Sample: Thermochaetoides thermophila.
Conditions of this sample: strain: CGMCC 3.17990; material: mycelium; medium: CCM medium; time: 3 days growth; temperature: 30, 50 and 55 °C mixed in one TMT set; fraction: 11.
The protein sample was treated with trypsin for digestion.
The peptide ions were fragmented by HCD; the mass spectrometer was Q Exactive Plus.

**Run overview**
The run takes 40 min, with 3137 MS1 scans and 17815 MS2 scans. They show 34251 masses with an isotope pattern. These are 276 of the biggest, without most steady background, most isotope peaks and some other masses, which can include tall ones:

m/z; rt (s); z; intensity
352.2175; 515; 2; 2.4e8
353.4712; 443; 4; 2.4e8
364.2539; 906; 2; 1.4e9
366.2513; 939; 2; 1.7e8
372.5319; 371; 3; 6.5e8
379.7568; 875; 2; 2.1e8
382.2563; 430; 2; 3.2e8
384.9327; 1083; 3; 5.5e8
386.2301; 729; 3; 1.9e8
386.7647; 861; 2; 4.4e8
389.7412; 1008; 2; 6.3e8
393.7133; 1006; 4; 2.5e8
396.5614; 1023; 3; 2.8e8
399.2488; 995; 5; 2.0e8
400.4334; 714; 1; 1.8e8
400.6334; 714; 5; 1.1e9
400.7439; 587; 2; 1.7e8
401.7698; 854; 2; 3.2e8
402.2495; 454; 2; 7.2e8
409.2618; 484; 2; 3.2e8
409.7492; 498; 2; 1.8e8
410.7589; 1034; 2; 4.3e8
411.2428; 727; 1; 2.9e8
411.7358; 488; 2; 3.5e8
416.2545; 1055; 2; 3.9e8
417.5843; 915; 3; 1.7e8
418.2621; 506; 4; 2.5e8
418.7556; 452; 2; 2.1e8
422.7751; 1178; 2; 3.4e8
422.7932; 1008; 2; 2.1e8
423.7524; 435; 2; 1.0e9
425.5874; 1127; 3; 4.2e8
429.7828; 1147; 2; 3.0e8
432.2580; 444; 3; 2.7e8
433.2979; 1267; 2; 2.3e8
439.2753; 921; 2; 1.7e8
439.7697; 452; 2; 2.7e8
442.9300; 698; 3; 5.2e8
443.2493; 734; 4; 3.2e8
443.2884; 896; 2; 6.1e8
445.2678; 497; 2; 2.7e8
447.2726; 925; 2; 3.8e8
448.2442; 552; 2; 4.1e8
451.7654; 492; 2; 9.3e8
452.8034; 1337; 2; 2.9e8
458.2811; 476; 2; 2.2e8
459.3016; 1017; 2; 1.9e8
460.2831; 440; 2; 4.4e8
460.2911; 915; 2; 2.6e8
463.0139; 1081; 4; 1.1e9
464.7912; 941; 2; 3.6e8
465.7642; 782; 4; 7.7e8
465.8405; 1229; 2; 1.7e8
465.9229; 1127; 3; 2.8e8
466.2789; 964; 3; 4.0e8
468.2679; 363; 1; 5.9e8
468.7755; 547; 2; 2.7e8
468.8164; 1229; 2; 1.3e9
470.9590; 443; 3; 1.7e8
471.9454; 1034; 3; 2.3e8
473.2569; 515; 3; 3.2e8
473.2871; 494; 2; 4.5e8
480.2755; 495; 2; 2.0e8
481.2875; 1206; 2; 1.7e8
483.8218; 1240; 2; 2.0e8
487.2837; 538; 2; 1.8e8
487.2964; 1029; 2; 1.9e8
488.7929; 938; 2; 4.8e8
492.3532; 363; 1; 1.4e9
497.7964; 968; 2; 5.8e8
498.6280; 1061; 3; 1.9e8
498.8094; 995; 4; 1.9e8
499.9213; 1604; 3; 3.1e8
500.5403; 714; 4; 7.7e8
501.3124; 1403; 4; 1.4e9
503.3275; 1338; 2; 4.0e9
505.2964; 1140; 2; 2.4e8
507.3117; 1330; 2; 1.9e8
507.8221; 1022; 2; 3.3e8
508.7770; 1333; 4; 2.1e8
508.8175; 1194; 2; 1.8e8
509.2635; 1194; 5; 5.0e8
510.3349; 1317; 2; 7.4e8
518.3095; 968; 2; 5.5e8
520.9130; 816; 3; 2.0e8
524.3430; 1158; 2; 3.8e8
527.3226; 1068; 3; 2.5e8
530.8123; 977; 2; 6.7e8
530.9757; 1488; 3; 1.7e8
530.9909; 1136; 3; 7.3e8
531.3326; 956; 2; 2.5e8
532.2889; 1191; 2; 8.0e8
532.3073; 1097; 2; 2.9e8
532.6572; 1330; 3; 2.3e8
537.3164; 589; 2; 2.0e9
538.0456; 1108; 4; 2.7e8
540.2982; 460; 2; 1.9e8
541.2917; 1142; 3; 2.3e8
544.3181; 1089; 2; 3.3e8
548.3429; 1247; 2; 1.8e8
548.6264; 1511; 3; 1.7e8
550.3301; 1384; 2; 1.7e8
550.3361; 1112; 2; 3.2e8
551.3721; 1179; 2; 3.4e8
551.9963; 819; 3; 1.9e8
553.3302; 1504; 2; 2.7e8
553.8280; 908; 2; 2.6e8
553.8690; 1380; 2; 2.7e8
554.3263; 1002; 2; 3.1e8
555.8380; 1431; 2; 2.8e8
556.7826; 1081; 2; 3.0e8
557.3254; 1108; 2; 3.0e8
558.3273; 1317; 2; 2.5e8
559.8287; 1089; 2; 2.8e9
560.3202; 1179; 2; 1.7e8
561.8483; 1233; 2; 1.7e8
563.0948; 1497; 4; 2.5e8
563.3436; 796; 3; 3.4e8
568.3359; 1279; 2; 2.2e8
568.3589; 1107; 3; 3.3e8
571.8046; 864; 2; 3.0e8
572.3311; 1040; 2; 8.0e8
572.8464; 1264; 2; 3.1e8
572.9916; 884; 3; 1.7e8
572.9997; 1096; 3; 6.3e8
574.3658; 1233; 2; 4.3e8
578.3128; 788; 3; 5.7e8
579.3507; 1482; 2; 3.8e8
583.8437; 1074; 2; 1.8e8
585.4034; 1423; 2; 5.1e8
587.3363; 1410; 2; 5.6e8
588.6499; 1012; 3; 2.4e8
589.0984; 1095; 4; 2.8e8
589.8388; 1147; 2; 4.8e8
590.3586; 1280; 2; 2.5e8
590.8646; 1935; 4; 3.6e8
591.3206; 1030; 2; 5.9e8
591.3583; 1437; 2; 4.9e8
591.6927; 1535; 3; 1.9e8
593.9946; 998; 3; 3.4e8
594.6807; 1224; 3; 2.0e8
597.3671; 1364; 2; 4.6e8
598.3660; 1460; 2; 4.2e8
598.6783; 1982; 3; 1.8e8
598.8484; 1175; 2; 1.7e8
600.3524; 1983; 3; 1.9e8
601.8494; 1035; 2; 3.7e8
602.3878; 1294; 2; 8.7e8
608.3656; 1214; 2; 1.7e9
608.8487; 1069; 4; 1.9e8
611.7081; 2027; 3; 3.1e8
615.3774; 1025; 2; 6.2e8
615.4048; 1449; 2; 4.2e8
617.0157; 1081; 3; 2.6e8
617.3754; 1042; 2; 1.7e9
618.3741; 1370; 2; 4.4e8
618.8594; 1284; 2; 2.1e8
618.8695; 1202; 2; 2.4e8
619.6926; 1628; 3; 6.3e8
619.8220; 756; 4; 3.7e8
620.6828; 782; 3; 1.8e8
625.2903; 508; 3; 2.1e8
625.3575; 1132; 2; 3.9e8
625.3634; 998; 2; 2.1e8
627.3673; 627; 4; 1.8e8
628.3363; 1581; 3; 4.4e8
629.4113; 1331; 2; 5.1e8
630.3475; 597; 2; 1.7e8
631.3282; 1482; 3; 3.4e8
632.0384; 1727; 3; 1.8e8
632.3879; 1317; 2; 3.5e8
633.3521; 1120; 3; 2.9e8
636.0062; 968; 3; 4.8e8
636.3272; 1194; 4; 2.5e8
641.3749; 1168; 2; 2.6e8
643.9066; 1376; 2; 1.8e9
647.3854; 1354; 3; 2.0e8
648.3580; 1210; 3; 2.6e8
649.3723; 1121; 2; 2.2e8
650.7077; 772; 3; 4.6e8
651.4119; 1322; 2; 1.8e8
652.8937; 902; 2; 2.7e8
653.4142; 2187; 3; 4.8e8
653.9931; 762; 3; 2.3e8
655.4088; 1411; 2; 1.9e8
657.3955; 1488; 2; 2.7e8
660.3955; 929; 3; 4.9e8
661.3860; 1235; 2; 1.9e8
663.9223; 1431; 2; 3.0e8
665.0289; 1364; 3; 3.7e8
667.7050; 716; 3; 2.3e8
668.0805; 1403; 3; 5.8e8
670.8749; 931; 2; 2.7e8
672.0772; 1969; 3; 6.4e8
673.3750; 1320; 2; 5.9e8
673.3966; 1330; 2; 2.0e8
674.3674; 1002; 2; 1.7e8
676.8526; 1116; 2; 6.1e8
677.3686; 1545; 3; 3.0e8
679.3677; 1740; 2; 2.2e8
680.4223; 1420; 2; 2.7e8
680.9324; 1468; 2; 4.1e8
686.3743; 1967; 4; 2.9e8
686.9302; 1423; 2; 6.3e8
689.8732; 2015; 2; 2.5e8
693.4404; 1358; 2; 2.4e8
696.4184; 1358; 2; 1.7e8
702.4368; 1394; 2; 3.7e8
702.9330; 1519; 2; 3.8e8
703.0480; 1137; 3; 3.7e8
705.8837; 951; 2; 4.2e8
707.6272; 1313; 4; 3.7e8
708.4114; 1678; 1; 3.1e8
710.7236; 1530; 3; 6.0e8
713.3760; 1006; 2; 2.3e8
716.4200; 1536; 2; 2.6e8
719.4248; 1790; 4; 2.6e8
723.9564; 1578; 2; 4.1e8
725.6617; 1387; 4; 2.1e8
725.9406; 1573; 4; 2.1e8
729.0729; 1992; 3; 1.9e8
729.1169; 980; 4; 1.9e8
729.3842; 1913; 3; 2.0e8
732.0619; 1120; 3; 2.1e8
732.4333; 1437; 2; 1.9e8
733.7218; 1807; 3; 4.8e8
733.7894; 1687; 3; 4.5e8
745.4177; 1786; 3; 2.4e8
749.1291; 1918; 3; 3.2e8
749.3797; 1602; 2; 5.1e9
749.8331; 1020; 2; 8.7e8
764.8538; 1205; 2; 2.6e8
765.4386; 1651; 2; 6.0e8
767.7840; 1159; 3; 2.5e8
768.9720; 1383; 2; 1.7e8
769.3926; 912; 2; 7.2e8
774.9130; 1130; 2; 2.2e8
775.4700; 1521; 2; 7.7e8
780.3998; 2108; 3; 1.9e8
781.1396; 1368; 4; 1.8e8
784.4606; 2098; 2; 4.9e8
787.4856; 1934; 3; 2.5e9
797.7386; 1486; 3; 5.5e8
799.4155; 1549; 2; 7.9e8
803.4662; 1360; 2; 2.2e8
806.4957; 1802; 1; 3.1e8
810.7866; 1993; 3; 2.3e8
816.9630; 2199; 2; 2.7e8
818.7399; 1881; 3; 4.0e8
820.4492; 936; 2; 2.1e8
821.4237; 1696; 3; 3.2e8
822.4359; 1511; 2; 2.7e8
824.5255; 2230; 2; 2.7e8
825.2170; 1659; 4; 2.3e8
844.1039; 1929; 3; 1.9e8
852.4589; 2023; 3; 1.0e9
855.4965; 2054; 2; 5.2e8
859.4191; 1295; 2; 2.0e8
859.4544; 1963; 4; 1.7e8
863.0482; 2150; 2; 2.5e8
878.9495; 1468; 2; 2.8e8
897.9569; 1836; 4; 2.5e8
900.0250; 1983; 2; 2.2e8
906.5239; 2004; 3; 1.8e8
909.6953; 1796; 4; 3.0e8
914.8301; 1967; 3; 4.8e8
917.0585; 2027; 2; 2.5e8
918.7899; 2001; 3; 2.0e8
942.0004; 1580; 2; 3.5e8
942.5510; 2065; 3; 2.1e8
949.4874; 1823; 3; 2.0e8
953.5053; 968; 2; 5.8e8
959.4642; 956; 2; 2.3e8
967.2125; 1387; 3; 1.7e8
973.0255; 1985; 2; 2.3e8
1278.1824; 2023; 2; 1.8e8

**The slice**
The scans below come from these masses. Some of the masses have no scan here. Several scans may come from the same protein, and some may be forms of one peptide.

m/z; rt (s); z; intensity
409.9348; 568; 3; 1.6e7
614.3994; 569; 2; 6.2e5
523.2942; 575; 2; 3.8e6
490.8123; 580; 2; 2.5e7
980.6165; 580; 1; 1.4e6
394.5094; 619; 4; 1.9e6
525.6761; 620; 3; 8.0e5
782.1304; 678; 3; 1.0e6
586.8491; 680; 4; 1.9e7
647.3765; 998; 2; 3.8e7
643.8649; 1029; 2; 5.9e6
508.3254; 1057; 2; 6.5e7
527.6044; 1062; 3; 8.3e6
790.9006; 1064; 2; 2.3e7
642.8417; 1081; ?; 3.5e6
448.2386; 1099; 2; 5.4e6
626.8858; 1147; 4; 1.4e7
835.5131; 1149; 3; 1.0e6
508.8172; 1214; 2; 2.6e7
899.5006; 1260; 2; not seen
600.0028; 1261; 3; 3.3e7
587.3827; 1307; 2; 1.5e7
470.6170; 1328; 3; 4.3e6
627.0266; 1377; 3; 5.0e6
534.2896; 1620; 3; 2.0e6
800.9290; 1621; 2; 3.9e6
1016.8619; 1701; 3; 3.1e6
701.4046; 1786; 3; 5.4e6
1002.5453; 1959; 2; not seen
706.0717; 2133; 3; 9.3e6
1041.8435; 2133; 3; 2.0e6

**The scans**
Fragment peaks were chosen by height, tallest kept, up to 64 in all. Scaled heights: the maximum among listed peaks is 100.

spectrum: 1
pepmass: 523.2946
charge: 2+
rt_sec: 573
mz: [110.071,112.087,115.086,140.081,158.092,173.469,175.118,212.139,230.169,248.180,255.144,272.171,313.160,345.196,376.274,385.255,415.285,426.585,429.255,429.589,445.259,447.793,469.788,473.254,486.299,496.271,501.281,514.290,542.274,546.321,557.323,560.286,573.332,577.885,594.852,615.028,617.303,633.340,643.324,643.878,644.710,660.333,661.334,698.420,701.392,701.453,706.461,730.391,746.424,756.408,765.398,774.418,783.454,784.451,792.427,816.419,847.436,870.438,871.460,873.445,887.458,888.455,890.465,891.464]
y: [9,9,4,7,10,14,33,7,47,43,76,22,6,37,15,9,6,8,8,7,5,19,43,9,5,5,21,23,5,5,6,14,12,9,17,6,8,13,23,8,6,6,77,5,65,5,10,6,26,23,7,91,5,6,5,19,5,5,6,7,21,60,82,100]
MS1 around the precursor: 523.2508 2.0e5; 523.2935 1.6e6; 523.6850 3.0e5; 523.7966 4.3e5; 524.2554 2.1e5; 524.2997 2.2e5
Possible peptides:
1) (+229.16)-DQSTLPR	almost certain
Assignments: 774.418 [b5], 661.334 [b4], 255.144 [y2-NH3], 701.392 [y6], 230.169 [cleaved tag], 345.196 [b1], 175.118 [y1], 746.424 [a5], 643.324 [b4-H2O], 756.408 [b5-H2O], 514.290 [precursor-H2O 2+], 272.171 [y2], 560.286 [b3], 633.340 [a4], 573.332 [y5], 158.092 [y1-NH3], 473.254 [b2], 112.087 [immonium R-NH3], 385.255 [y3], 486.299 [y4], 445.259 [a2], 542.274 [b3-H2O]

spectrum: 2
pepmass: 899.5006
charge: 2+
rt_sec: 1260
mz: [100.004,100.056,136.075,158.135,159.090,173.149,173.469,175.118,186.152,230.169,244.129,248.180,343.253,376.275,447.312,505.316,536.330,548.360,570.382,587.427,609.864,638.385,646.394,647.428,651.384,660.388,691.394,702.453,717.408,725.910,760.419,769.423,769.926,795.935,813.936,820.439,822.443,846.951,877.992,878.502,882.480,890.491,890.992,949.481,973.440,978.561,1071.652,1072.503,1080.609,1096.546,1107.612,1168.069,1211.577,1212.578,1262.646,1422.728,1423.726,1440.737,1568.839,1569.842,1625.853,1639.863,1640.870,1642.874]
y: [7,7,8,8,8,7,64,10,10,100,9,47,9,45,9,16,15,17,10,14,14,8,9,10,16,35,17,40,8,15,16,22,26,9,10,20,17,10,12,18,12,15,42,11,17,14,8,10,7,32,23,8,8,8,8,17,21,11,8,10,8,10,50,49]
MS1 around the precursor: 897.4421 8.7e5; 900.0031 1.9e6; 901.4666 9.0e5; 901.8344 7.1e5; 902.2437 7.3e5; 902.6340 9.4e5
Possible peptides:
1) (+229.16)-K(+229.16)DFEEWEK(+229.16)	almost certain
Assignments: 230.169 [cleaved tag], 376.275 [y1], 890.992 [precursor-NH3 2+], 702.453 [b2], 1096.546 [y6], 1107.612 [b5], 1423.726 [b7 M+1], 820.439 [y4], 691.394 [y3], 1422.728 [b7], 505.316 [y2], 890.491 [precursor-H2O 2+], 978.561 [b4], 587.427 [b1], 949.481 [y5], 1212.578 [y7 M+1], 159.090 [immonium W], 1211.577 [y7]

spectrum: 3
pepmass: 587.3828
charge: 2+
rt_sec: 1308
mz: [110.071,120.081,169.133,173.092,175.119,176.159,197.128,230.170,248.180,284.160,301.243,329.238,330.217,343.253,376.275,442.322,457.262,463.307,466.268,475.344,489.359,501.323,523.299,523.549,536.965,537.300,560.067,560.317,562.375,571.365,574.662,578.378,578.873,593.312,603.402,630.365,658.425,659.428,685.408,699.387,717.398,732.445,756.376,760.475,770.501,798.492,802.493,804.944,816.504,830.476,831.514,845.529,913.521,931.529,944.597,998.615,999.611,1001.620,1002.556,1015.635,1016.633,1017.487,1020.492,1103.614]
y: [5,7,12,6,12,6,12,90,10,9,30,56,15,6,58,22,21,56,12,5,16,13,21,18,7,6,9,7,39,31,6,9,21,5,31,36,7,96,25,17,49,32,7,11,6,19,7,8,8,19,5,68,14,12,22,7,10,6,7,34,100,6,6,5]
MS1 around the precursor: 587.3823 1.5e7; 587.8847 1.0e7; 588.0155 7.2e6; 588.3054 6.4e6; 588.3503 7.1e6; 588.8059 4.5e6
Possible peptides:
1) (+229.16)-LVEAGVK(+229.16)	highly likely
Assignments: 230.170 [cleaved tag], 376.275 [y1], 732.445 [y5], 603.402 [y4], 571.365 [b3], 442.322 [b2], 578.873 [precursor-NH3 2+], 798.492 [b6], 578.378 [precursor-H2O 2+], 770.501 [a6], 343.253 [b1], 831.514 [y6], 475.344 [y2]

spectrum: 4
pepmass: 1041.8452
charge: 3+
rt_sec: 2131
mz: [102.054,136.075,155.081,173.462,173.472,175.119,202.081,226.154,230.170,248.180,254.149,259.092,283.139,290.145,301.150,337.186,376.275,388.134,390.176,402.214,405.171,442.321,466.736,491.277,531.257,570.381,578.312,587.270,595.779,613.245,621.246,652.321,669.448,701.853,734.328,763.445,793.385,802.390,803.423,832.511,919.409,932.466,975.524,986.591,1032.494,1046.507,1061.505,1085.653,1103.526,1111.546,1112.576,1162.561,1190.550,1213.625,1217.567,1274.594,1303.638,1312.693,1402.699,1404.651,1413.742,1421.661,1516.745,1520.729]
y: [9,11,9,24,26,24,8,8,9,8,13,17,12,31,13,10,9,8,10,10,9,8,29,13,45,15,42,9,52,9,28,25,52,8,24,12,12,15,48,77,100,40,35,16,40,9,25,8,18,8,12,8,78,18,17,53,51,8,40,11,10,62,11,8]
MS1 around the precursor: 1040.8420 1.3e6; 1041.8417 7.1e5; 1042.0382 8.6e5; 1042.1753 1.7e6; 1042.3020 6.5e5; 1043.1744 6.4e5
Possible peptides:
1) (+229.16)-FNSPQEEELVNSVFGNAIGQLSEDDR	highly likely
Assignments: 919.409 [y8], 1190.550 [b8], 1421.661 [y13], 1274.594 [y12], 1303.638 [b9], 803.423 [b5], 578.312 [b3], 1402.699 [b10], 1032.494 [y9], 932.466 [b6], 290.145 [y2], 621.246 [y5], 1061.505 [b7], 734.328 [y6], 175.119 [y1], 1103.526 [y10], 259.092 [internal-EE], 1217.567 [y11], 301.150 [internal-VNS], 491.277 [b2], 283.139 [internal-VNS-H2O], 1516.745 [b11], 390.176 [internal-FGNA], 102.054 [immonium E], 230.170 [cleaved tag], 405.171 [y3], 613.245 [internal-PQEEE], 202.081 [internal-NS], 1162.561 [a8], 1520.729 [y14], 388.134 [internal-EEE]

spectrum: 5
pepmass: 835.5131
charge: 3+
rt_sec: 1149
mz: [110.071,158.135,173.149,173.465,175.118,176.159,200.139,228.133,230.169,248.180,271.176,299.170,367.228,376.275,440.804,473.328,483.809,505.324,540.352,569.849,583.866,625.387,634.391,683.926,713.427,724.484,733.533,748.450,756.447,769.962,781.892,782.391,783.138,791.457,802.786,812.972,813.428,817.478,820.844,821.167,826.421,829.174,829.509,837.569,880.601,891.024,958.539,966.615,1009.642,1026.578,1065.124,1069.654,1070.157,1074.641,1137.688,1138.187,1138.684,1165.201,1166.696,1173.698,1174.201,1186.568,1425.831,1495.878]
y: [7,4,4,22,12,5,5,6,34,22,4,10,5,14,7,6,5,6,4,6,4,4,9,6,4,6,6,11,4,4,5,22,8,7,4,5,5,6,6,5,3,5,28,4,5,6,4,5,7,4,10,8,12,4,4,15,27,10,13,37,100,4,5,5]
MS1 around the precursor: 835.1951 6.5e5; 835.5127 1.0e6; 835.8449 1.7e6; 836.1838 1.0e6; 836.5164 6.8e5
Possible peptides:
1) (+229.16)-HK(+229.16)LEISTVEEFK(+229.16)K(+229.16)	almost certain
Assignments: 230.169 [cleaved tag], 829.509 [precursor-H2O 3+], 1138.684 [y5], 376.275 [y1], 1070.157 [y12 2+ M+1], 748.450 [b9 2+], 1065.124 [b12 2+], 634.391 [b7 2+], 1069.654 [y12 2+], 110.071 [immonium H], 440.804 [y3 2+], 1009.642 [y4], 891.024 [y11 2+], 733.533 [y2], 683.926 [b8 2+], 505.324 [y4 2+], 569.849 [y5 2+], 724.484 [b2], 367.228 [b1], 812.972 [b10 2+], 1425.831 [y8], 483.809 [b4 2+], 966.615 [b4], 1495.878 [b9], 880.601 [y3], 837.569 [b3], 540.352 [b5 2+], 625.387 [b7-H2O 2+], 769.962 [y9 2+], 583.866 [b6 2+]

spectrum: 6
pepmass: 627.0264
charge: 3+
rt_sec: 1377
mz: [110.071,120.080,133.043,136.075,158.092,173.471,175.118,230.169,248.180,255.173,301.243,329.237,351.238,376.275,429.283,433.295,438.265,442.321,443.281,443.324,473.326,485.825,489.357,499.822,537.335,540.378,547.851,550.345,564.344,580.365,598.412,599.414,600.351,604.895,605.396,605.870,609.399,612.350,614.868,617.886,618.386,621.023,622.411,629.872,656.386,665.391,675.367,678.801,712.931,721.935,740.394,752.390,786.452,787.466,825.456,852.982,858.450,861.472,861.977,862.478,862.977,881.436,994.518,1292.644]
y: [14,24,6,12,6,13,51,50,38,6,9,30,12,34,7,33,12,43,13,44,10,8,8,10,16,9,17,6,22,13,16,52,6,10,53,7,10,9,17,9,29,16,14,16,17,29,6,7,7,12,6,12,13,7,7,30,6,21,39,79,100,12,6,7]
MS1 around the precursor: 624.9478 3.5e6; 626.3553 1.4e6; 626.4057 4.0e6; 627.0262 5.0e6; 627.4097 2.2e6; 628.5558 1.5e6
Possible peptides:
1) (+229.16)-K(+229.16)GGPSLETTLFDR	almost certain
Assignments: 175.118 [y1], 230.169 [cleaved tag], 852.982 [b12 2+], 665.391 [b9 2+], 120.080 [immonium F], 564.344 [b7 2+], 656.386 [b9-H2O 2+], 614.868 [b8 2+], 621.023 [precursor-H2O 3+], 443.281 [b5 2+], 752.390 [y6], 721.935 [b10 2+], 351.238 [b3 2+], 881.436 [y7], 499.822 [b6 2+], 712.931 [b10-H2O 2+], 1292.644 [y12], 994.518 [y8], 158.092 [y1-NH3]

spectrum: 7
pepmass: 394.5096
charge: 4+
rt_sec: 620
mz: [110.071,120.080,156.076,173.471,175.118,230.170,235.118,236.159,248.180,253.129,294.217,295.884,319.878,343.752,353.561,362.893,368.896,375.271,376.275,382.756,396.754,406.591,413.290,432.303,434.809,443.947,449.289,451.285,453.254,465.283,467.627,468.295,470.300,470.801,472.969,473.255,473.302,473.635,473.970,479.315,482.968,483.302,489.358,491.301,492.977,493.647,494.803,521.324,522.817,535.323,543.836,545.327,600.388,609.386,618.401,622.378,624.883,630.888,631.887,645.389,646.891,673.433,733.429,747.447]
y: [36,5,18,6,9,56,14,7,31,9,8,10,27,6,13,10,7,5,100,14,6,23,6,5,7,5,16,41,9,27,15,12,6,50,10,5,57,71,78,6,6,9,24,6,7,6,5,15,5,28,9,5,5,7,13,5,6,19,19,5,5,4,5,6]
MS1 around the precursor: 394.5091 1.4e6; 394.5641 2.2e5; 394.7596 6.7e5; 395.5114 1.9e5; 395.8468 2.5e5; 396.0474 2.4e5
Possible peptides:
1) (+229.16)-K(+229.16)VRDEIK(+229.16)	almost certain
Assignments: 376.275 [y1], 230.170 [cleaved tag], 470.801 [b4-NH3 2+], 535.323 [b5-NH3 2+], 319.878 [b4 3+], 489.358 [y2], 618.401 [y3], 362.893 [b5 3+], 543.836 [b5 2+], 294.217 [b1 2+], 343.752 [b2 2+], 479.315 [b4 2+], 413.290 [b3-NH3 2+], 733.429 [y4], 600.388 [y3-H2O], 494.803 [y6 2+]

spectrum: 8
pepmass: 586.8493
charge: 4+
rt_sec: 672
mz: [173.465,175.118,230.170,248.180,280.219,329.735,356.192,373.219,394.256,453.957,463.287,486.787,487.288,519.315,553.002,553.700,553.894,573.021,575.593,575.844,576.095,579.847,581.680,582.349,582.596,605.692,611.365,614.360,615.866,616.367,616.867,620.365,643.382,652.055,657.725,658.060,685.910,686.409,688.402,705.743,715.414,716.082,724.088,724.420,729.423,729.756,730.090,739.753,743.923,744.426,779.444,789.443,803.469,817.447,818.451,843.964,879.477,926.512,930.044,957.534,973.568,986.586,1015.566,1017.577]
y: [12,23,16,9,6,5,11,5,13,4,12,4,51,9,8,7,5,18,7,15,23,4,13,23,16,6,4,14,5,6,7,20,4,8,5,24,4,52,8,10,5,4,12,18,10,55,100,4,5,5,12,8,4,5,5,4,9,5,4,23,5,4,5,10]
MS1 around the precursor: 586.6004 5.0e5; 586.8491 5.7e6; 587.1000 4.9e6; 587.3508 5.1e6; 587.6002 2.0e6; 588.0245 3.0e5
Possible peptides:
1) (+229.16)-K(+229.16)AEAN(+0.98)GK(+229.16)PATTTLPTR	almost certain
Assignments: 686.409 [y11 2+], 487.288 [b5 2+], 658.060 [b13 3+], 175.118 [y1], 582.349 [precursor-H2O 4+], 957.534 [y9], 620.365 [b12 3+], 724.420 [b15 3+ M+1], 582.596 [precursor-NH3 4+], 230.170 [cleaved tag], 394.256 [b3 2+], 779.444 [y13 2+], 463.287 [b7 3+], 724.088 [b15 3+], 356.192 [y3-NH3], 519.315 [b9 3+], 879.477 [y15 2+], 553.002 [b10 3+], 789.443 [y7], 688.402 [y6], 744.426 [y12 2+ M+1], 329.735 [b2 2+], 743.923 [y12 2+], 973.568 [b5], 373.219 [y3], 930.044 [b12 2+], 685.910 [b7-NH3 2+], 843.964 [y14 2+], 986.586 [b13 2+]

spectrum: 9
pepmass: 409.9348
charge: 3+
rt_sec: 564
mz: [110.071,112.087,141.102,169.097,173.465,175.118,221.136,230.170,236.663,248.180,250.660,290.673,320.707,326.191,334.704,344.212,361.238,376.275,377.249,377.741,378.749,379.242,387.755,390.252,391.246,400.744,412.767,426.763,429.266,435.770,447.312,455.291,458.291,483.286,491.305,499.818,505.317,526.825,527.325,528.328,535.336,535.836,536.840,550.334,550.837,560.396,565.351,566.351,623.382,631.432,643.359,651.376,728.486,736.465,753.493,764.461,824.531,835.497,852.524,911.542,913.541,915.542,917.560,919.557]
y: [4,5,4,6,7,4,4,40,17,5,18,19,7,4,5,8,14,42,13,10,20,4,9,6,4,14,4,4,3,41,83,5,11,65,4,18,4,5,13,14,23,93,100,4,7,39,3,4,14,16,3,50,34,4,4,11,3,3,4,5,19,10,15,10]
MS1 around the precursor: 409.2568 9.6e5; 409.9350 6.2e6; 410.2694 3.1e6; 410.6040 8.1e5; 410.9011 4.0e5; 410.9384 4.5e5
Possible peptides:
1) (+229.16)-NRPALAK(+229.16)	almost certain
Assignments: 447.312 [y2], 483.286 [b2-NH3], 651.376 [b4-NH3], 376.275 [y1], 230.170 [cleaved tag], 560.396 [y3], 728.486 [y5], 290.673 [b3-NH3 2+], 250.660 [b2 2+], 631.432 [y4], 764.461 [b5-NH3], 344.212 [b1], 112.087 [immonium R-NH3], 334.704 [b4 2+], 426.763 [b6 2+], 852.524 [b6], 326.191 [b4-NH3 2+], 391.246 [b5 2+], 824.531 [a6], 835.497 [b6-NH3]

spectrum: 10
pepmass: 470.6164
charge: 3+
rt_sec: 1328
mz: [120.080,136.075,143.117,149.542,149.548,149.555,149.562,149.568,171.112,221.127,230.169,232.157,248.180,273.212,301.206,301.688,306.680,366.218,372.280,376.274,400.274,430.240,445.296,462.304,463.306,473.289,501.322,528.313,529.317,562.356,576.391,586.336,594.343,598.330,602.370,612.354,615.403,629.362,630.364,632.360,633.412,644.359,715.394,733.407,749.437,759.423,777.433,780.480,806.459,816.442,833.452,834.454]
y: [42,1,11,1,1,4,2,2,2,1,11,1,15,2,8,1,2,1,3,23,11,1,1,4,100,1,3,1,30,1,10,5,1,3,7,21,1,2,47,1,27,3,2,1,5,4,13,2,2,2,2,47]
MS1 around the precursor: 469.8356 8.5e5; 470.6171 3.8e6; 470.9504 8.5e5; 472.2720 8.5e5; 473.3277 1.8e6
Possible peptides:
1) (+229.16)-AVETFGISK(+229.16)	almost certain
Assignments: 463.306 [y2], 834.454 [b6], 630.364 [b4], 120.080 [immonium F], 529.317 [b3], 633.412 [y4], 376.274 [y1], 612.354 [b4-H2O], 777.433 [b5], 400.274 [b2], 230.169 [cleaved tag], 143.117 [internal-GI-CO], 576.391 [y3], 301.206 [b1], 602.370 [a4], 749.437 [a5], 759.423 [b5-H2O], 501.322 [a3], 372.280 [a2], 780.480 [y5], 273.212 [a1], 816.442 [b6-H2O], 806.459 [a6], 171.112 [internal-GI], 445.296 [y2-H2O], 232.157 [y2 2+], 615.403 [y4-H2O]

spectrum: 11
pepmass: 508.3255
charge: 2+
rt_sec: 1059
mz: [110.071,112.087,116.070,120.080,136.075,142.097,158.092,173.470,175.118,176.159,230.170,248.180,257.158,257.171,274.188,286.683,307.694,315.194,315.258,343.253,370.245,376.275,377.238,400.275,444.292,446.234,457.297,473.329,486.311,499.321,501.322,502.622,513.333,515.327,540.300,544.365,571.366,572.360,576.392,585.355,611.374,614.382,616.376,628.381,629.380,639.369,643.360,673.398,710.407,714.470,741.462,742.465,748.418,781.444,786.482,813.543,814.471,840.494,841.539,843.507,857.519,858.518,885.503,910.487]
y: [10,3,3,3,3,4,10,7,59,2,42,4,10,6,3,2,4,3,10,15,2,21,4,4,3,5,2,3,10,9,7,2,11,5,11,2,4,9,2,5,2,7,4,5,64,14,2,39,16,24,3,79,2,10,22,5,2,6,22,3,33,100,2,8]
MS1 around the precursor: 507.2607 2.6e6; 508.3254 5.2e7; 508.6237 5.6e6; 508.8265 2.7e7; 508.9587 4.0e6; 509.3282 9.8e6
Possible peptides:
1) (+229.16)-LGTAGLVR	almost certain
Assignments: 742.465 [b6], 629.380 [b5], 175.118 [y1], 230.170 [cleaved tag], 673.398 [y7], 714.470 [a6], 841.539 [b7], 343.253 [b1], 257.158 [y2-NH3], 158.092 [y1-NH3], 315.258 [a1], 499.321 [precursor-H2O 2+], 572.360 [b4], 501.322 [b3], 515.327 [y5], 813.543 [a7], 616.376 [y6], 400.275 [b2], 473.329 [a3], 444.292 [y4], 274.188 [y2], 112.087 [immonium R-NH3], 544.365 [a4], 611.374 [b5-H2O], 370.245 [y3-NH3]

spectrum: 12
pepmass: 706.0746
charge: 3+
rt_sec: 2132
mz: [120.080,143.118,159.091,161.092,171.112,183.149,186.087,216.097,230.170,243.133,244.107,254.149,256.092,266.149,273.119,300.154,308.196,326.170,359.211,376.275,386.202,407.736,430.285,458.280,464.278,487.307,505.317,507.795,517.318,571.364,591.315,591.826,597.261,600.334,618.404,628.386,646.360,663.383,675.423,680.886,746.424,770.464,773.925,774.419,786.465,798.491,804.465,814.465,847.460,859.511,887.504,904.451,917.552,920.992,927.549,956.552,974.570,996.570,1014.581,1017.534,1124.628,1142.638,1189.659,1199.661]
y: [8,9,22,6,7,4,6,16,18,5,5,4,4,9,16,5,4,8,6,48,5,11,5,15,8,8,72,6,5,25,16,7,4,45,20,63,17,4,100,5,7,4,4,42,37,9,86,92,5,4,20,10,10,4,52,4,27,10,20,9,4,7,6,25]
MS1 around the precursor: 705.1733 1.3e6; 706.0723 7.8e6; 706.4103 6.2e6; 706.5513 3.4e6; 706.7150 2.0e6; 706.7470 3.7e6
Possible peptides:
1) (+229.16)-EVLGWLSQGIEGLEK(+229.16)	almost certain
Assignments: 675.423 [y4], 814.465 [b5], 804.465 [y5], 505.317 [y2], 628.386 [b4], 927.549 [b6], 376.275 [y1], 786.465 [a5], 974.570 [y7], 571.364 [b3], 1199.661 [b9], 159.091 [immonium W], 618.404 [y3], 1014.581 [b7], 230.170 [cleaved tag], 216.097 [internal-SQ], 273.119 [internal-SQG], 458.280 [b2], 917.552 [y6], 996.570 [b7-H2O], 143.118 [internal-LG-CO], 487.307 [y2-H2O], 1142.638 [b8], 171.112 [internal-LG], 1189.659 [y9], 359.211 [b1], 186.087 [internal-QG], 430.285 [a2], 386.202 [internal-LSQG], 300.154 [internal-GIE], 244.107 [internal-GW], 243.133 [internal-IE], 956.552 [y7-H2O], 1124.628 [b8-H2O]

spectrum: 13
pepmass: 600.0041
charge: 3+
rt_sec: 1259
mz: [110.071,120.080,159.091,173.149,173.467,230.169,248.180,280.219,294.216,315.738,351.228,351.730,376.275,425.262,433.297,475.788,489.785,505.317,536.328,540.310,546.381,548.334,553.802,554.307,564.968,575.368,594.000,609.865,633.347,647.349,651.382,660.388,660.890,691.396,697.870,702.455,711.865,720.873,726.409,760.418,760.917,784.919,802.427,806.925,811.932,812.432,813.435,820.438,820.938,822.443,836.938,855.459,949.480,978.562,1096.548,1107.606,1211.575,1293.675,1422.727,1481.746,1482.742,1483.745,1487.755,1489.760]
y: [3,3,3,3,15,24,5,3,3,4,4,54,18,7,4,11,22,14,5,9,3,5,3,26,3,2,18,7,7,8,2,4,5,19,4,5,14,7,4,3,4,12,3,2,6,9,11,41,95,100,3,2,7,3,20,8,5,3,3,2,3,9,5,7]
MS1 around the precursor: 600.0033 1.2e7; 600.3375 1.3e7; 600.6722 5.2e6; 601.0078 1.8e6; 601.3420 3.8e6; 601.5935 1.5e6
Same neutral mass as scan 2, in a different charge state and at about the same time. Recurring here: scan 2's b7, y1, y2, y3, y4, y5, y6 and y7.
Possible peptides:
1) (+229.16)-K(+229.16)DFEEWEK(+229.16)	almost certain
Assignments: 351.730 [b2 2+], 820.438 [y4], 554.307 [b5 2+], 230.169 [cleaved tag], 489.785 [b4 2+], 1096.548 [y6], 691.396 [y3], 376.275 [y1], 594.000 [precursor-H2O 3+], 505.317 [y2], 711.865 [b7 2+], 1107.606 [b5], 647.349 [b6 2+], 425.262 [b3 2+], 949.480 [y5], 1211.575 [y7], 702.455 [b2], 294.216 [b1 2+], 1422.727 [b7], 159.091 [immonium W], 978.562 [b4], 802.427 [y4-H2O], 120.080 [immonium F], 1293.675 [b6]

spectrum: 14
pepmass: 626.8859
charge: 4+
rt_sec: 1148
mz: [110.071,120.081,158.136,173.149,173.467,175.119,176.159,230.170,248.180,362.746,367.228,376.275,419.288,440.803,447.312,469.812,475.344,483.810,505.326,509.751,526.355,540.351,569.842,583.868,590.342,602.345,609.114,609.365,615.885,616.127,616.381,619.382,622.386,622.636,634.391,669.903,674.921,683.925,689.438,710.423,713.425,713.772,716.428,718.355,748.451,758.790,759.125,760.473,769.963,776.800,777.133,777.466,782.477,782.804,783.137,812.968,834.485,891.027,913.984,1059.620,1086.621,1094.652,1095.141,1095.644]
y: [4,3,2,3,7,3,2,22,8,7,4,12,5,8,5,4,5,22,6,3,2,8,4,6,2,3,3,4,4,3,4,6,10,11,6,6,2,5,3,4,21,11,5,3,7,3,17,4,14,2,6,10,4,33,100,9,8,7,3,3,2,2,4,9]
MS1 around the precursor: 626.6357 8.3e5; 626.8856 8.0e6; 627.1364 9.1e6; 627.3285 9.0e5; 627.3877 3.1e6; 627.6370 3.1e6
The same neutral mass as scan 5, in a different charge state and at about the same time. Shared peaks include scan 5's b9 2+, b10 2+, y1, y3 2+, y4 2+, y5 2+, y9 2+ and y11 2+.
Possible peptides:
1) (+229.16)-HK(+229.16)LEISTVEEFK(+229.16)K(+229.16)	almost certain
Assignments: 230.170 [cleaved tag], 483.810 [b4 2+], 713.425 [y8 2+], 769.963 [y9 2+], 376.275 [y1], 622.636 [precursor-NH3 4+], 622.386 [precursor-H2O 4+], 812.968 [b10 2+], 440.803 [y3 2+], 540.351 [b5 2+], 834.485 [y10 2+], 362.746 [b2 2+], 891.027 [y11 2+], 748.451 [b9 2+], 505.326 [y4 2+], 634.391 [b7 2+], 619.382 [y6 2+], 669.903 [y7 2+], 583.868 [b6 2+], 683.925 [b8 2+], 419.288 [b3 2+], 367.228 [b1], 569.842 [y5 2+], 710.423 [b12 3+], 110.071 [immonium H], 120.081 [immonium F], 674.921 [b8-H2O 2+]

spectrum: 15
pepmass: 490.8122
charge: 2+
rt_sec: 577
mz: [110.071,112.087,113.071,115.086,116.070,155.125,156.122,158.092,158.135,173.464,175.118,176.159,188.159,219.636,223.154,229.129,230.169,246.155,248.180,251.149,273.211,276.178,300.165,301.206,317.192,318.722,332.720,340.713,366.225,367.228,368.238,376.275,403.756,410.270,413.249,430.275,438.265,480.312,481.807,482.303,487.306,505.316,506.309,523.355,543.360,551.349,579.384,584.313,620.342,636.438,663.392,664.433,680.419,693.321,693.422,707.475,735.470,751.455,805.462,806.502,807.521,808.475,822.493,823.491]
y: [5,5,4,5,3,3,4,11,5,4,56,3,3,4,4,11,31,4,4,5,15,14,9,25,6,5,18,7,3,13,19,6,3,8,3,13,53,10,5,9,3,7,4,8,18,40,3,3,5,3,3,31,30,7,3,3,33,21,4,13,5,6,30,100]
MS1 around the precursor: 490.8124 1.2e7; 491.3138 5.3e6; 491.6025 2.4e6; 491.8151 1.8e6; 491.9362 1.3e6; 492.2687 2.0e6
Possible peptides:
1) (+229.16)-AHILAAR	almost certain
Assignments: 175.118 [y1], 438.265 [b2], 551.349 [b3], 735.470 [b5], 664.433 [b4], 230.169 [cleaved tag], 680.419 [y6], 301.206 [b1], 368.238 [b5 2+], 543.360 [y5], 332.720 [b4 2+], 273.211 [a1], 806.502 [b6], 430.275 [y4], 229.129 [y2-NH3], 158.092 [y1-NH3], 300.165 [y3-NH3], 482.303 [precursor-NH3 2+], 523.355 [a3], 410.270 [a2], 340.713 [y6 2+], 317.192 [y3], 110.071 [immonium H], 481.807 [precursor-H2O 2+], 251.149 [internal-HI], 112.087 [immonium R-NH3], 223.154 [internal-HI-CO], 246.155 [y2], 403.756 [b6 2+], 707.475 [a5], 413.249 [y4-NH3], 663.392 [y6-NH3], 636.438 [a4]

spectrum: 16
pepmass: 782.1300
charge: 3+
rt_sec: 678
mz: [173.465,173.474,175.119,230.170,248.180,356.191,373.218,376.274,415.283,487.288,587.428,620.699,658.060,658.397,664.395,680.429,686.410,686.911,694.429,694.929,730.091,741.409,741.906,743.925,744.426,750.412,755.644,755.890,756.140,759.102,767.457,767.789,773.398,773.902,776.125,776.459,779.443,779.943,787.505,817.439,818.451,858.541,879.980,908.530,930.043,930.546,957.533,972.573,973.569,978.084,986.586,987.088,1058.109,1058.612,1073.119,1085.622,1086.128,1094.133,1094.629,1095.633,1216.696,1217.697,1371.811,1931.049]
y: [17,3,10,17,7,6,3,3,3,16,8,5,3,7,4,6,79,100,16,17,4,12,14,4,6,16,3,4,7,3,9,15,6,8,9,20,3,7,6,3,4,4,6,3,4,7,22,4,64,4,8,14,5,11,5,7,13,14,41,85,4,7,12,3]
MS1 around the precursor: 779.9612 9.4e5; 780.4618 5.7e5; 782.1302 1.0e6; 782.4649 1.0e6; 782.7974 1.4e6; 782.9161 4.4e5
The same neutral mass as scan 8, in a different charge state and at about the same time. Shared peaks include that scan's b12 2+, b13 2+, y1, y3, y9, y11 2+, y12 2+ and y13 2+.
Possible peptides:
1) (+229.16)-K(+229.16)AEAN(+0.98)GK(+229.16)PATTTLPTR	almost certain
Assignments: 686.911 [y11 2+ M+1], 686.410 [y11 2+], 973.569 [b5], 957.533 [y9], 776.459 [precursor-NH3 3+], 230.170 [cleaved tag], 694.929 [b7 2+ M+1], 694.429 [b7 2+], 487.288 [b5 2+], 987.088 [b13 2+ M+1], 1371.811 [y11], 175.119 [y1], 776.125 [precursor-H2O 3+], 587.428 [b1], 986.586 [b13 2+], 930.546 [b12 2+ M+1], 787.505 [b3], 744.426 [y12 2+ M+1], 356.191 [y3-NH3], 930.043 [b12 2+], 743.925 [y12 2+], 858.541 [b4], 373.218 [y3], 779.443 [y13 2+]

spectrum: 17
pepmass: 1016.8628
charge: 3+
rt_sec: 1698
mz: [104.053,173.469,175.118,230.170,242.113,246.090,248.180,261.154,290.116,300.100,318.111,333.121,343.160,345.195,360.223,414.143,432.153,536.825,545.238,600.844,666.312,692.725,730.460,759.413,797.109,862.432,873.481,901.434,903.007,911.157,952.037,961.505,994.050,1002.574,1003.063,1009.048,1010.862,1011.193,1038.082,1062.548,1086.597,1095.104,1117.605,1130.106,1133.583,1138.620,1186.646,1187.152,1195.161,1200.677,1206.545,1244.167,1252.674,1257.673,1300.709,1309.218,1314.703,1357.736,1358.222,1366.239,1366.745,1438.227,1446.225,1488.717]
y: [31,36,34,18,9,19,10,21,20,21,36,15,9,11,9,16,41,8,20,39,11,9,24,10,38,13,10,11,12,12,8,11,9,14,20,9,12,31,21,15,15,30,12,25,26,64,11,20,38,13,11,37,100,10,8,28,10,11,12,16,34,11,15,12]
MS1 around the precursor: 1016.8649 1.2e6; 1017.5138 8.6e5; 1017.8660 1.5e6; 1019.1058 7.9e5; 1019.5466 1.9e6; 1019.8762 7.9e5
Possible peptides:
1) (+42.01)-GSMNIDLSNATVMK(+229.16)DEQGRPFIVVR	almost certain
Assignments: 1252.674 [y20 2+], 1138.620 [y18 2+], 432.153 [b4], 600.844 [y10 2+], 1195.161 [y19 2+], 1244.167 [y20-NH3 2+], 318.111 [b3], 175.118 [y1], 1366.745 [y22 2+ M+1], 1011.193 [precursor-NH3 3+], 104.053 [immonium M], 1095.104 [y17 2+], 1309.218 [y21 2+], 1130.106 [y18-NH3 2+], 730.460 [y6], 300.100 [b3-H2O], 1038.082 [y16 2+], 290.116 [a3], 1187.152 [y19-NH3 2+ M+1], 545.238 [b5], 246.090 [internal-MN], 230.170 [cleaved tag], 1366.239 [y22 2+], 414.143 [b4-H2O], 333.121 [internal-SMN], 1086.597 [y17-NH3 2+], 1200.677 [y10], 1010.862 [precursor-H2O 3+], 911.157 [y22 3+], 1186.646 [y19-NH3 2+], 1357.736 [y22-NH3 2+], 343.160 [internal-NID], 994.050 [y15-NH3 2+], 952.037 [y14 2+], 1300.709 [y21-NH3 2+]

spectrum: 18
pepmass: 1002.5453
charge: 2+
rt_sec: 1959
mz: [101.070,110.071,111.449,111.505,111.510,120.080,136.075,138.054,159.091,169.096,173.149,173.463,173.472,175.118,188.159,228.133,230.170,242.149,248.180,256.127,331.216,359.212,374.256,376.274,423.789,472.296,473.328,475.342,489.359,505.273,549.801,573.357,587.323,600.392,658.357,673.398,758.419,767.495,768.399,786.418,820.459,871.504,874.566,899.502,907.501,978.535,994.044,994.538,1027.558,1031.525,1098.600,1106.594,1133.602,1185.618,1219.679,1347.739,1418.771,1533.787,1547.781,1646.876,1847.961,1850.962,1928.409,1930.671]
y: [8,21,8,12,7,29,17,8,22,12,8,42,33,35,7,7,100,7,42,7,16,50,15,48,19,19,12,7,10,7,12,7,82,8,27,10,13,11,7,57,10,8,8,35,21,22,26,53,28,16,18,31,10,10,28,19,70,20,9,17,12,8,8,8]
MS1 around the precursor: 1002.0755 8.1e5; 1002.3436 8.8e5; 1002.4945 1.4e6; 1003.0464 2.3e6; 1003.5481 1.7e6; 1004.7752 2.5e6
Possible peptides: none found

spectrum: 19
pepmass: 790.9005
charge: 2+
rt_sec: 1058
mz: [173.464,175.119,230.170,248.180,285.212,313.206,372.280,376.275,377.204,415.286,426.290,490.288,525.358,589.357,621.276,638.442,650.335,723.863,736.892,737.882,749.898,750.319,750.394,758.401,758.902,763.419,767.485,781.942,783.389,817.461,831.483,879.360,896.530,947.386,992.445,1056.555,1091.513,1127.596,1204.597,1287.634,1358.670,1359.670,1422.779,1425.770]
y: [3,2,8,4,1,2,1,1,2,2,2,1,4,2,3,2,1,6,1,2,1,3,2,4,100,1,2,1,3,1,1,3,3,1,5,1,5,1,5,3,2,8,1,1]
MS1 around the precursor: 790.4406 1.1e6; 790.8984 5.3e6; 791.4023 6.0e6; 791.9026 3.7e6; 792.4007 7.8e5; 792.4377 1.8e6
Possible peptides:
1) (+229.16)-M(+15.99)LVIEEC(+57.02)ANTR	almost certain
Assignments: 758.902 [precursor-CH4SO 2+], 230.170 [cleaved tag], 992.445 [y8], 1204.597 [y10], 1091.513 [y9], 525.358 [b3-CH4SO], 879.360 [y7], 621.276 [y5], 750.319 [y6], 896.530 [b6-CH4SO], 1287.634 [b9-H2O], 426.290 [b2-CH4SO], 175.119 [y1], 767.485 [b5-CH4SO], 377.204 [b1], 638.442 [b4-CH4SO], 589.357 [b3], 1056.555 [b7-CH4SO], 831.483 [b5], 490.288 [b2], 1127.596 [b8-CH4SO]

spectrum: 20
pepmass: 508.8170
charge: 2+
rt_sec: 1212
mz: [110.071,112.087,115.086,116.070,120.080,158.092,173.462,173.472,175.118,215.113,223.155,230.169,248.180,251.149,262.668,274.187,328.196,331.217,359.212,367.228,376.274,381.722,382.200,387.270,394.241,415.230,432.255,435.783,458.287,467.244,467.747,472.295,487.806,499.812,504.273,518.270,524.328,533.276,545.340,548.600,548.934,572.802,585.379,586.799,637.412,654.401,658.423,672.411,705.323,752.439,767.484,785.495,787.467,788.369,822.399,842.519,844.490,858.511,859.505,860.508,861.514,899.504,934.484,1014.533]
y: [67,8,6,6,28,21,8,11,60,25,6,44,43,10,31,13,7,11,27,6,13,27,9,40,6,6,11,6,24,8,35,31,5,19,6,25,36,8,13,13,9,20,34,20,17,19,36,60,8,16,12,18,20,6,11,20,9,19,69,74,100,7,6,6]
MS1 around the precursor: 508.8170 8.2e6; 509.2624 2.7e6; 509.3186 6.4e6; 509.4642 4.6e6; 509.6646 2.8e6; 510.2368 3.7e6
Possible peptides:
1) (+229.16)-EIISLGR	almost certain
Assignments: 672.411 [b4], 175.118 [y1], 230.169 [cleaved tag], 658.423 [y6], 585.379 [b3], 472.295 [b2], 359.212 [b1], 215.113 [y2-NH3], 158.092 [y1-NH3], 842.519 [b6], 499.812 [precursor-H2O 2+], 654.401 [b4-H2O], 785.495 [b5], 545.340 [y5], 767.484 [b5-H2O], 331.217 [a1], 432.255 [y4], 112.087 [immonium R-NH3], 328.196 [y3-NH3], 415.230 [y4-NH3]

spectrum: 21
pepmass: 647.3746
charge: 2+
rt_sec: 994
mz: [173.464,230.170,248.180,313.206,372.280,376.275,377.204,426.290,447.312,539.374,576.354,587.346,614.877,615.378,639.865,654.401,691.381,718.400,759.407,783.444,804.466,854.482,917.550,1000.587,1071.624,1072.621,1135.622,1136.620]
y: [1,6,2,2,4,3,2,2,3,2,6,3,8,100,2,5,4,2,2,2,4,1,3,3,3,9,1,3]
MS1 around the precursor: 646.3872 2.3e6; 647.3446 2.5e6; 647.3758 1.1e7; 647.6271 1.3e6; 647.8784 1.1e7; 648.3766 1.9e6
Possible peptides:
1) (+229.16)-M(+15.99)IIDEAK(+229.16)	highly likely
Assignments: 615.378 [precursor-CH4SO 2+], 576.354 [y3], 230.170 [cleaved tag], 654.401 [b4-CH4SO], 691.381 [y4], 804.466 [y5], 917.550 [y6], 447.312 [y2], 376.275 [y1], 377.204 [b1], 783.444 [b5-CH4SO], 426.290 [b2-CH4SO], 718.400 [b4], 539.374 [b3-CH4SO], 854.482 [b6-CH4SO]

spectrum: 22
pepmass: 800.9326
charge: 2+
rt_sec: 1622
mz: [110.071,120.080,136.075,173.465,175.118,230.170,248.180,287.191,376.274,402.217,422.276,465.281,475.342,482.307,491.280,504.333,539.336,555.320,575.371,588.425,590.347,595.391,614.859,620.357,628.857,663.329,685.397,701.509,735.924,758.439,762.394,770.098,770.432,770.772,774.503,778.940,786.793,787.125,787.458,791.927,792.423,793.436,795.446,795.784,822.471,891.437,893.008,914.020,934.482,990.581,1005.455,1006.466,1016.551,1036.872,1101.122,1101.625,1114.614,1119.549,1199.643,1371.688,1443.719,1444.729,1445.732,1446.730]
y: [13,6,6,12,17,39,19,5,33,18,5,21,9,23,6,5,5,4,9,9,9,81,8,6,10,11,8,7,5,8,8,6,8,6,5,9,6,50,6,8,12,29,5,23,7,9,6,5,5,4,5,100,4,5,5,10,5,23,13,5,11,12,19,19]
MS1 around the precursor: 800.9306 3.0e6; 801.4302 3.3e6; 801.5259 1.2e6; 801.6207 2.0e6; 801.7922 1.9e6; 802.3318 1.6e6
Possible peptides:
1) (+229.16)-GDFNVEDIPPLR	highly likely
Assignments: 1006.466 [b7], 595.391 [y5], 230.170 [cleaved tag], 1119.549 [b8], 482.307 [y4], 465.281 [y4-NH3], 402.217 [b2], 175.118 [y1], 1199.643 [y10], 792.423 [precursor-NH3 2+], 663.329 [b4], 891.437 [b6], 791.927 [precursor-H2O 2+], 762.394 [b5], 120.080 [immonium F], 287.191 [b1]

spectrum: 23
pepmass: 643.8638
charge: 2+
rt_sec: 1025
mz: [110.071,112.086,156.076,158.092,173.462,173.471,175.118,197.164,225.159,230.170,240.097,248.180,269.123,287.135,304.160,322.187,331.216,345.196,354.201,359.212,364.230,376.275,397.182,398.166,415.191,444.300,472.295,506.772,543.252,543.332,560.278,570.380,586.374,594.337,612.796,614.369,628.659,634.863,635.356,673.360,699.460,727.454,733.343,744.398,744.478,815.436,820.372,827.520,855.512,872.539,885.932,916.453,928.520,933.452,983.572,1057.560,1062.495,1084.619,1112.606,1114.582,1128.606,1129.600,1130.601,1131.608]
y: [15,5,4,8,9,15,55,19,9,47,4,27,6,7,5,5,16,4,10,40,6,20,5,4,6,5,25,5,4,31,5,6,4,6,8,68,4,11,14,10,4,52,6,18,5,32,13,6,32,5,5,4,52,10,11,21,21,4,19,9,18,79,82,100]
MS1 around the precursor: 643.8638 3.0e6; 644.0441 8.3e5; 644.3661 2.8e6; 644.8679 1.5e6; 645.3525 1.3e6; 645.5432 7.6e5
Possible peptides:
1) (+229.16)-ELAALQQER	almost certain
Assignments: 614.369 [b4], 175.118 [y1], 727.454 [b5], 928.520 [y8], 230.170 [cleaved tag], 359.212 [b1], 855.512 [b6], 815.436 [y7], 543.332 [b3], 472.295 [b2], 1112.606 [b8], 744.398 [y6], 331.216 [a1], 635.356 [precursor-NH3 2+], 634.863 [precursor-H2O 2+], 983.572 [b7], 673.360 [y5], 158.092 [y1-NH3], 287.135 [y2-NH3], 415.191 [y3-NH3], 827.520 [a6], 560.278 [y4], 444.300 [a2], 112.086 [immonium R-NH3], 304.160 [y2], 699.460 [a5], 543.252 [y4-NH3], 586.374 [a4], 1084.619 [a8]

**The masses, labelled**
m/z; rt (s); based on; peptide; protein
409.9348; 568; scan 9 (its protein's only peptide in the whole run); (+229.16)-NRPALAK(+229.16); adenosine deaminase (G0SA49) (rests on one peptide)
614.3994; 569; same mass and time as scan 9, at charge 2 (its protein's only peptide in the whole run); (+229.16)-NRPALAK(+229.16); adenosine deaminase (G0SA49) (rests on one peptide)
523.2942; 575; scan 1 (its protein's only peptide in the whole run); (+229.16)-DQSTLPR; Inositol oxygenase (G0SD25) (rests on one peptide)
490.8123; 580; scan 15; (+229.16)-AHILAAR; T-complex protein 1 subunit epsilon (G0S918)
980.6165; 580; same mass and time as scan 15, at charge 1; (+229.16)-AHILAAR; T-complex protein 1 subunit epsilon (G0S918)
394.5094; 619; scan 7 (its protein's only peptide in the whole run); (+229.16)-K(+229.16)VRDEIK(+229.16); uS12 prolyl 3,4-dihydroxylase (G0RZI8) (rests on one peptide)
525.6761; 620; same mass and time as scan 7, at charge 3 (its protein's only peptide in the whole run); (+229.16)-K(+229.16)VRDEIK(+229.16); uS12 prolyl 3,4-dihydroxylase (G0RZI8) (rests on one peptide)
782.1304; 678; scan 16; (+229.16)-K(+229.16)AEAN(+0.98)GK(+229.16)PATTTLPTR; CTHT_0029840
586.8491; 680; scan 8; (+229.16)-K(+229.16)AEAN(+0.98)GK(+229.16)PATTTLPTR; CTHT_0029840
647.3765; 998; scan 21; (+229.16)-M(+15.99)IIDEAK(+229.16); T-complex protein 1 subunit epsilon (G0S918)
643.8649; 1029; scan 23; (+229.16)-ELAALQQER; ATP dependent RNA helicase (Dob1)-like protein (G0RZ64)
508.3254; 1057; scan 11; (+229.16)-LGTAGLVR; T-complex protein 1 subunit epsilon (G0S918)
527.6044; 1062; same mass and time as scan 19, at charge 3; (+229.16)-M(+15.99)LVIEEC(+57.02)ANTR; T-complex protein 1 subunit epsilon (G0S918)
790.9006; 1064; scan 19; (+229.16)-M(+15.99)LVIEEC(+57.02)ANTR; T-complex protein 1 subunit epsilon (G0S918)
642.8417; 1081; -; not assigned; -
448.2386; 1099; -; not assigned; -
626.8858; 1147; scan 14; (+229.16)-HK(+229.16)LEISTVEEFK(+229.16)K(+229.16); T-complex protein 1 subunit epsilon (G0S918)
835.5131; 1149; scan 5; (+229.16)-HK(+229.16)LEISTVEEFK(+229.16)K(+229.16); T-complex protein 1 subunit epsilon (G0S918)
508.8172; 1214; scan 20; (+229.16)-EIISLGR; CTHT_0029840
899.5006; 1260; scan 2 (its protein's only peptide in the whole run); (+229.16)-K(+229.16)DFEEWEK(+229.16); NUP57 (rests on one peptide)
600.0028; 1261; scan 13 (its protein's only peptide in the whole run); (+229.16)-K(+229.16)DFEEWEK(+229.16); NUP57 (rests on one peptide)
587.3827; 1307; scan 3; (+229.16)-LVEAGVK(+229.16); DNA helicase (G0SGN6)
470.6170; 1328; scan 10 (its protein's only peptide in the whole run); (+229.16)-AVETFGISK(+229.16); protein disulfide-isomerase (G0SC20) (rests on one peptide)
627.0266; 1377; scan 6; (+229.16)-K(+229.16)GGPSLETTLFDR; DNA helicase (G0SGN6)
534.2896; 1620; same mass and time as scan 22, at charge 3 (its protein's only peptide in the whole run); (+229.16)-GDFNVEDIPPLR; Putative ribosomal protein (G0SE45) (rests on one peptide)
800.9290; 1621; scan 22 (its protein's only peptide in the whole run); (+229.16)-GDFNVEDIPPLR; Putative ribosomal protein (G0SE45) (rests on one peptide)
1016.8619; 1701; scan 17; (+42.01)-GSMNIDLSNATVMK(+229.16)DEQGRPFIVVR; T-complex protein 1 subunit epsilon (G0S918)
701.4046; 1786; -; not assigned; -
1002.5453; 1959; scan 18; not assigned; -
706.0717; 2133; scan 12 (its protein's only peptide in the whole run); (+229.16)-EVLGWLSQGIEGLEK(+229.16); Protein transport protein sec16 (G0SGV0) (rests on one peptide)
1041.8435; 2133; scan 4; (+229.16)-FNSPQEEELVNSVFGNAIGQLSEDDR; ATP dependent RNA helicase (Dob1)-like protein (G0RZ64)

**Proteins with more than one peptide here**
- Scans 3 and 6: 2 peptides of DNA helicase (CTHT_0067000, G0SGN6, Chaetomium thermophilum). These scans cover residues 639-651 and 769-775 of its 890 residues.
- Scans 4 and 23: 2 peptides of ATP dependent RNA helicase (Dob1)-like protein (CTHT_0001850, G0RZ64, Chaetomium thermophilum). These scans cover residues 446-471 and 639-647 of its 1097 residues.
- Scans 5, 11, 14, 15, 17, 19 and 21: 6 peptides of T-complex protein 1 subunit epsilon (CTHT_0044220, G0S918, Chaetomium thermophilum). These scans cover residues 2-26, 42-48, 270-282, 359-366, 377-387 and 399-405 of its 551 residues.
- Scans 8, 16 and 20: 2 peptides of Eukaryotic translation initiation factor 5B (CTHT_0029840, G0S8G9, Chaetomium thermophilum). These scans cover residues 475-490 and 1028-1034 of its 1116 residues.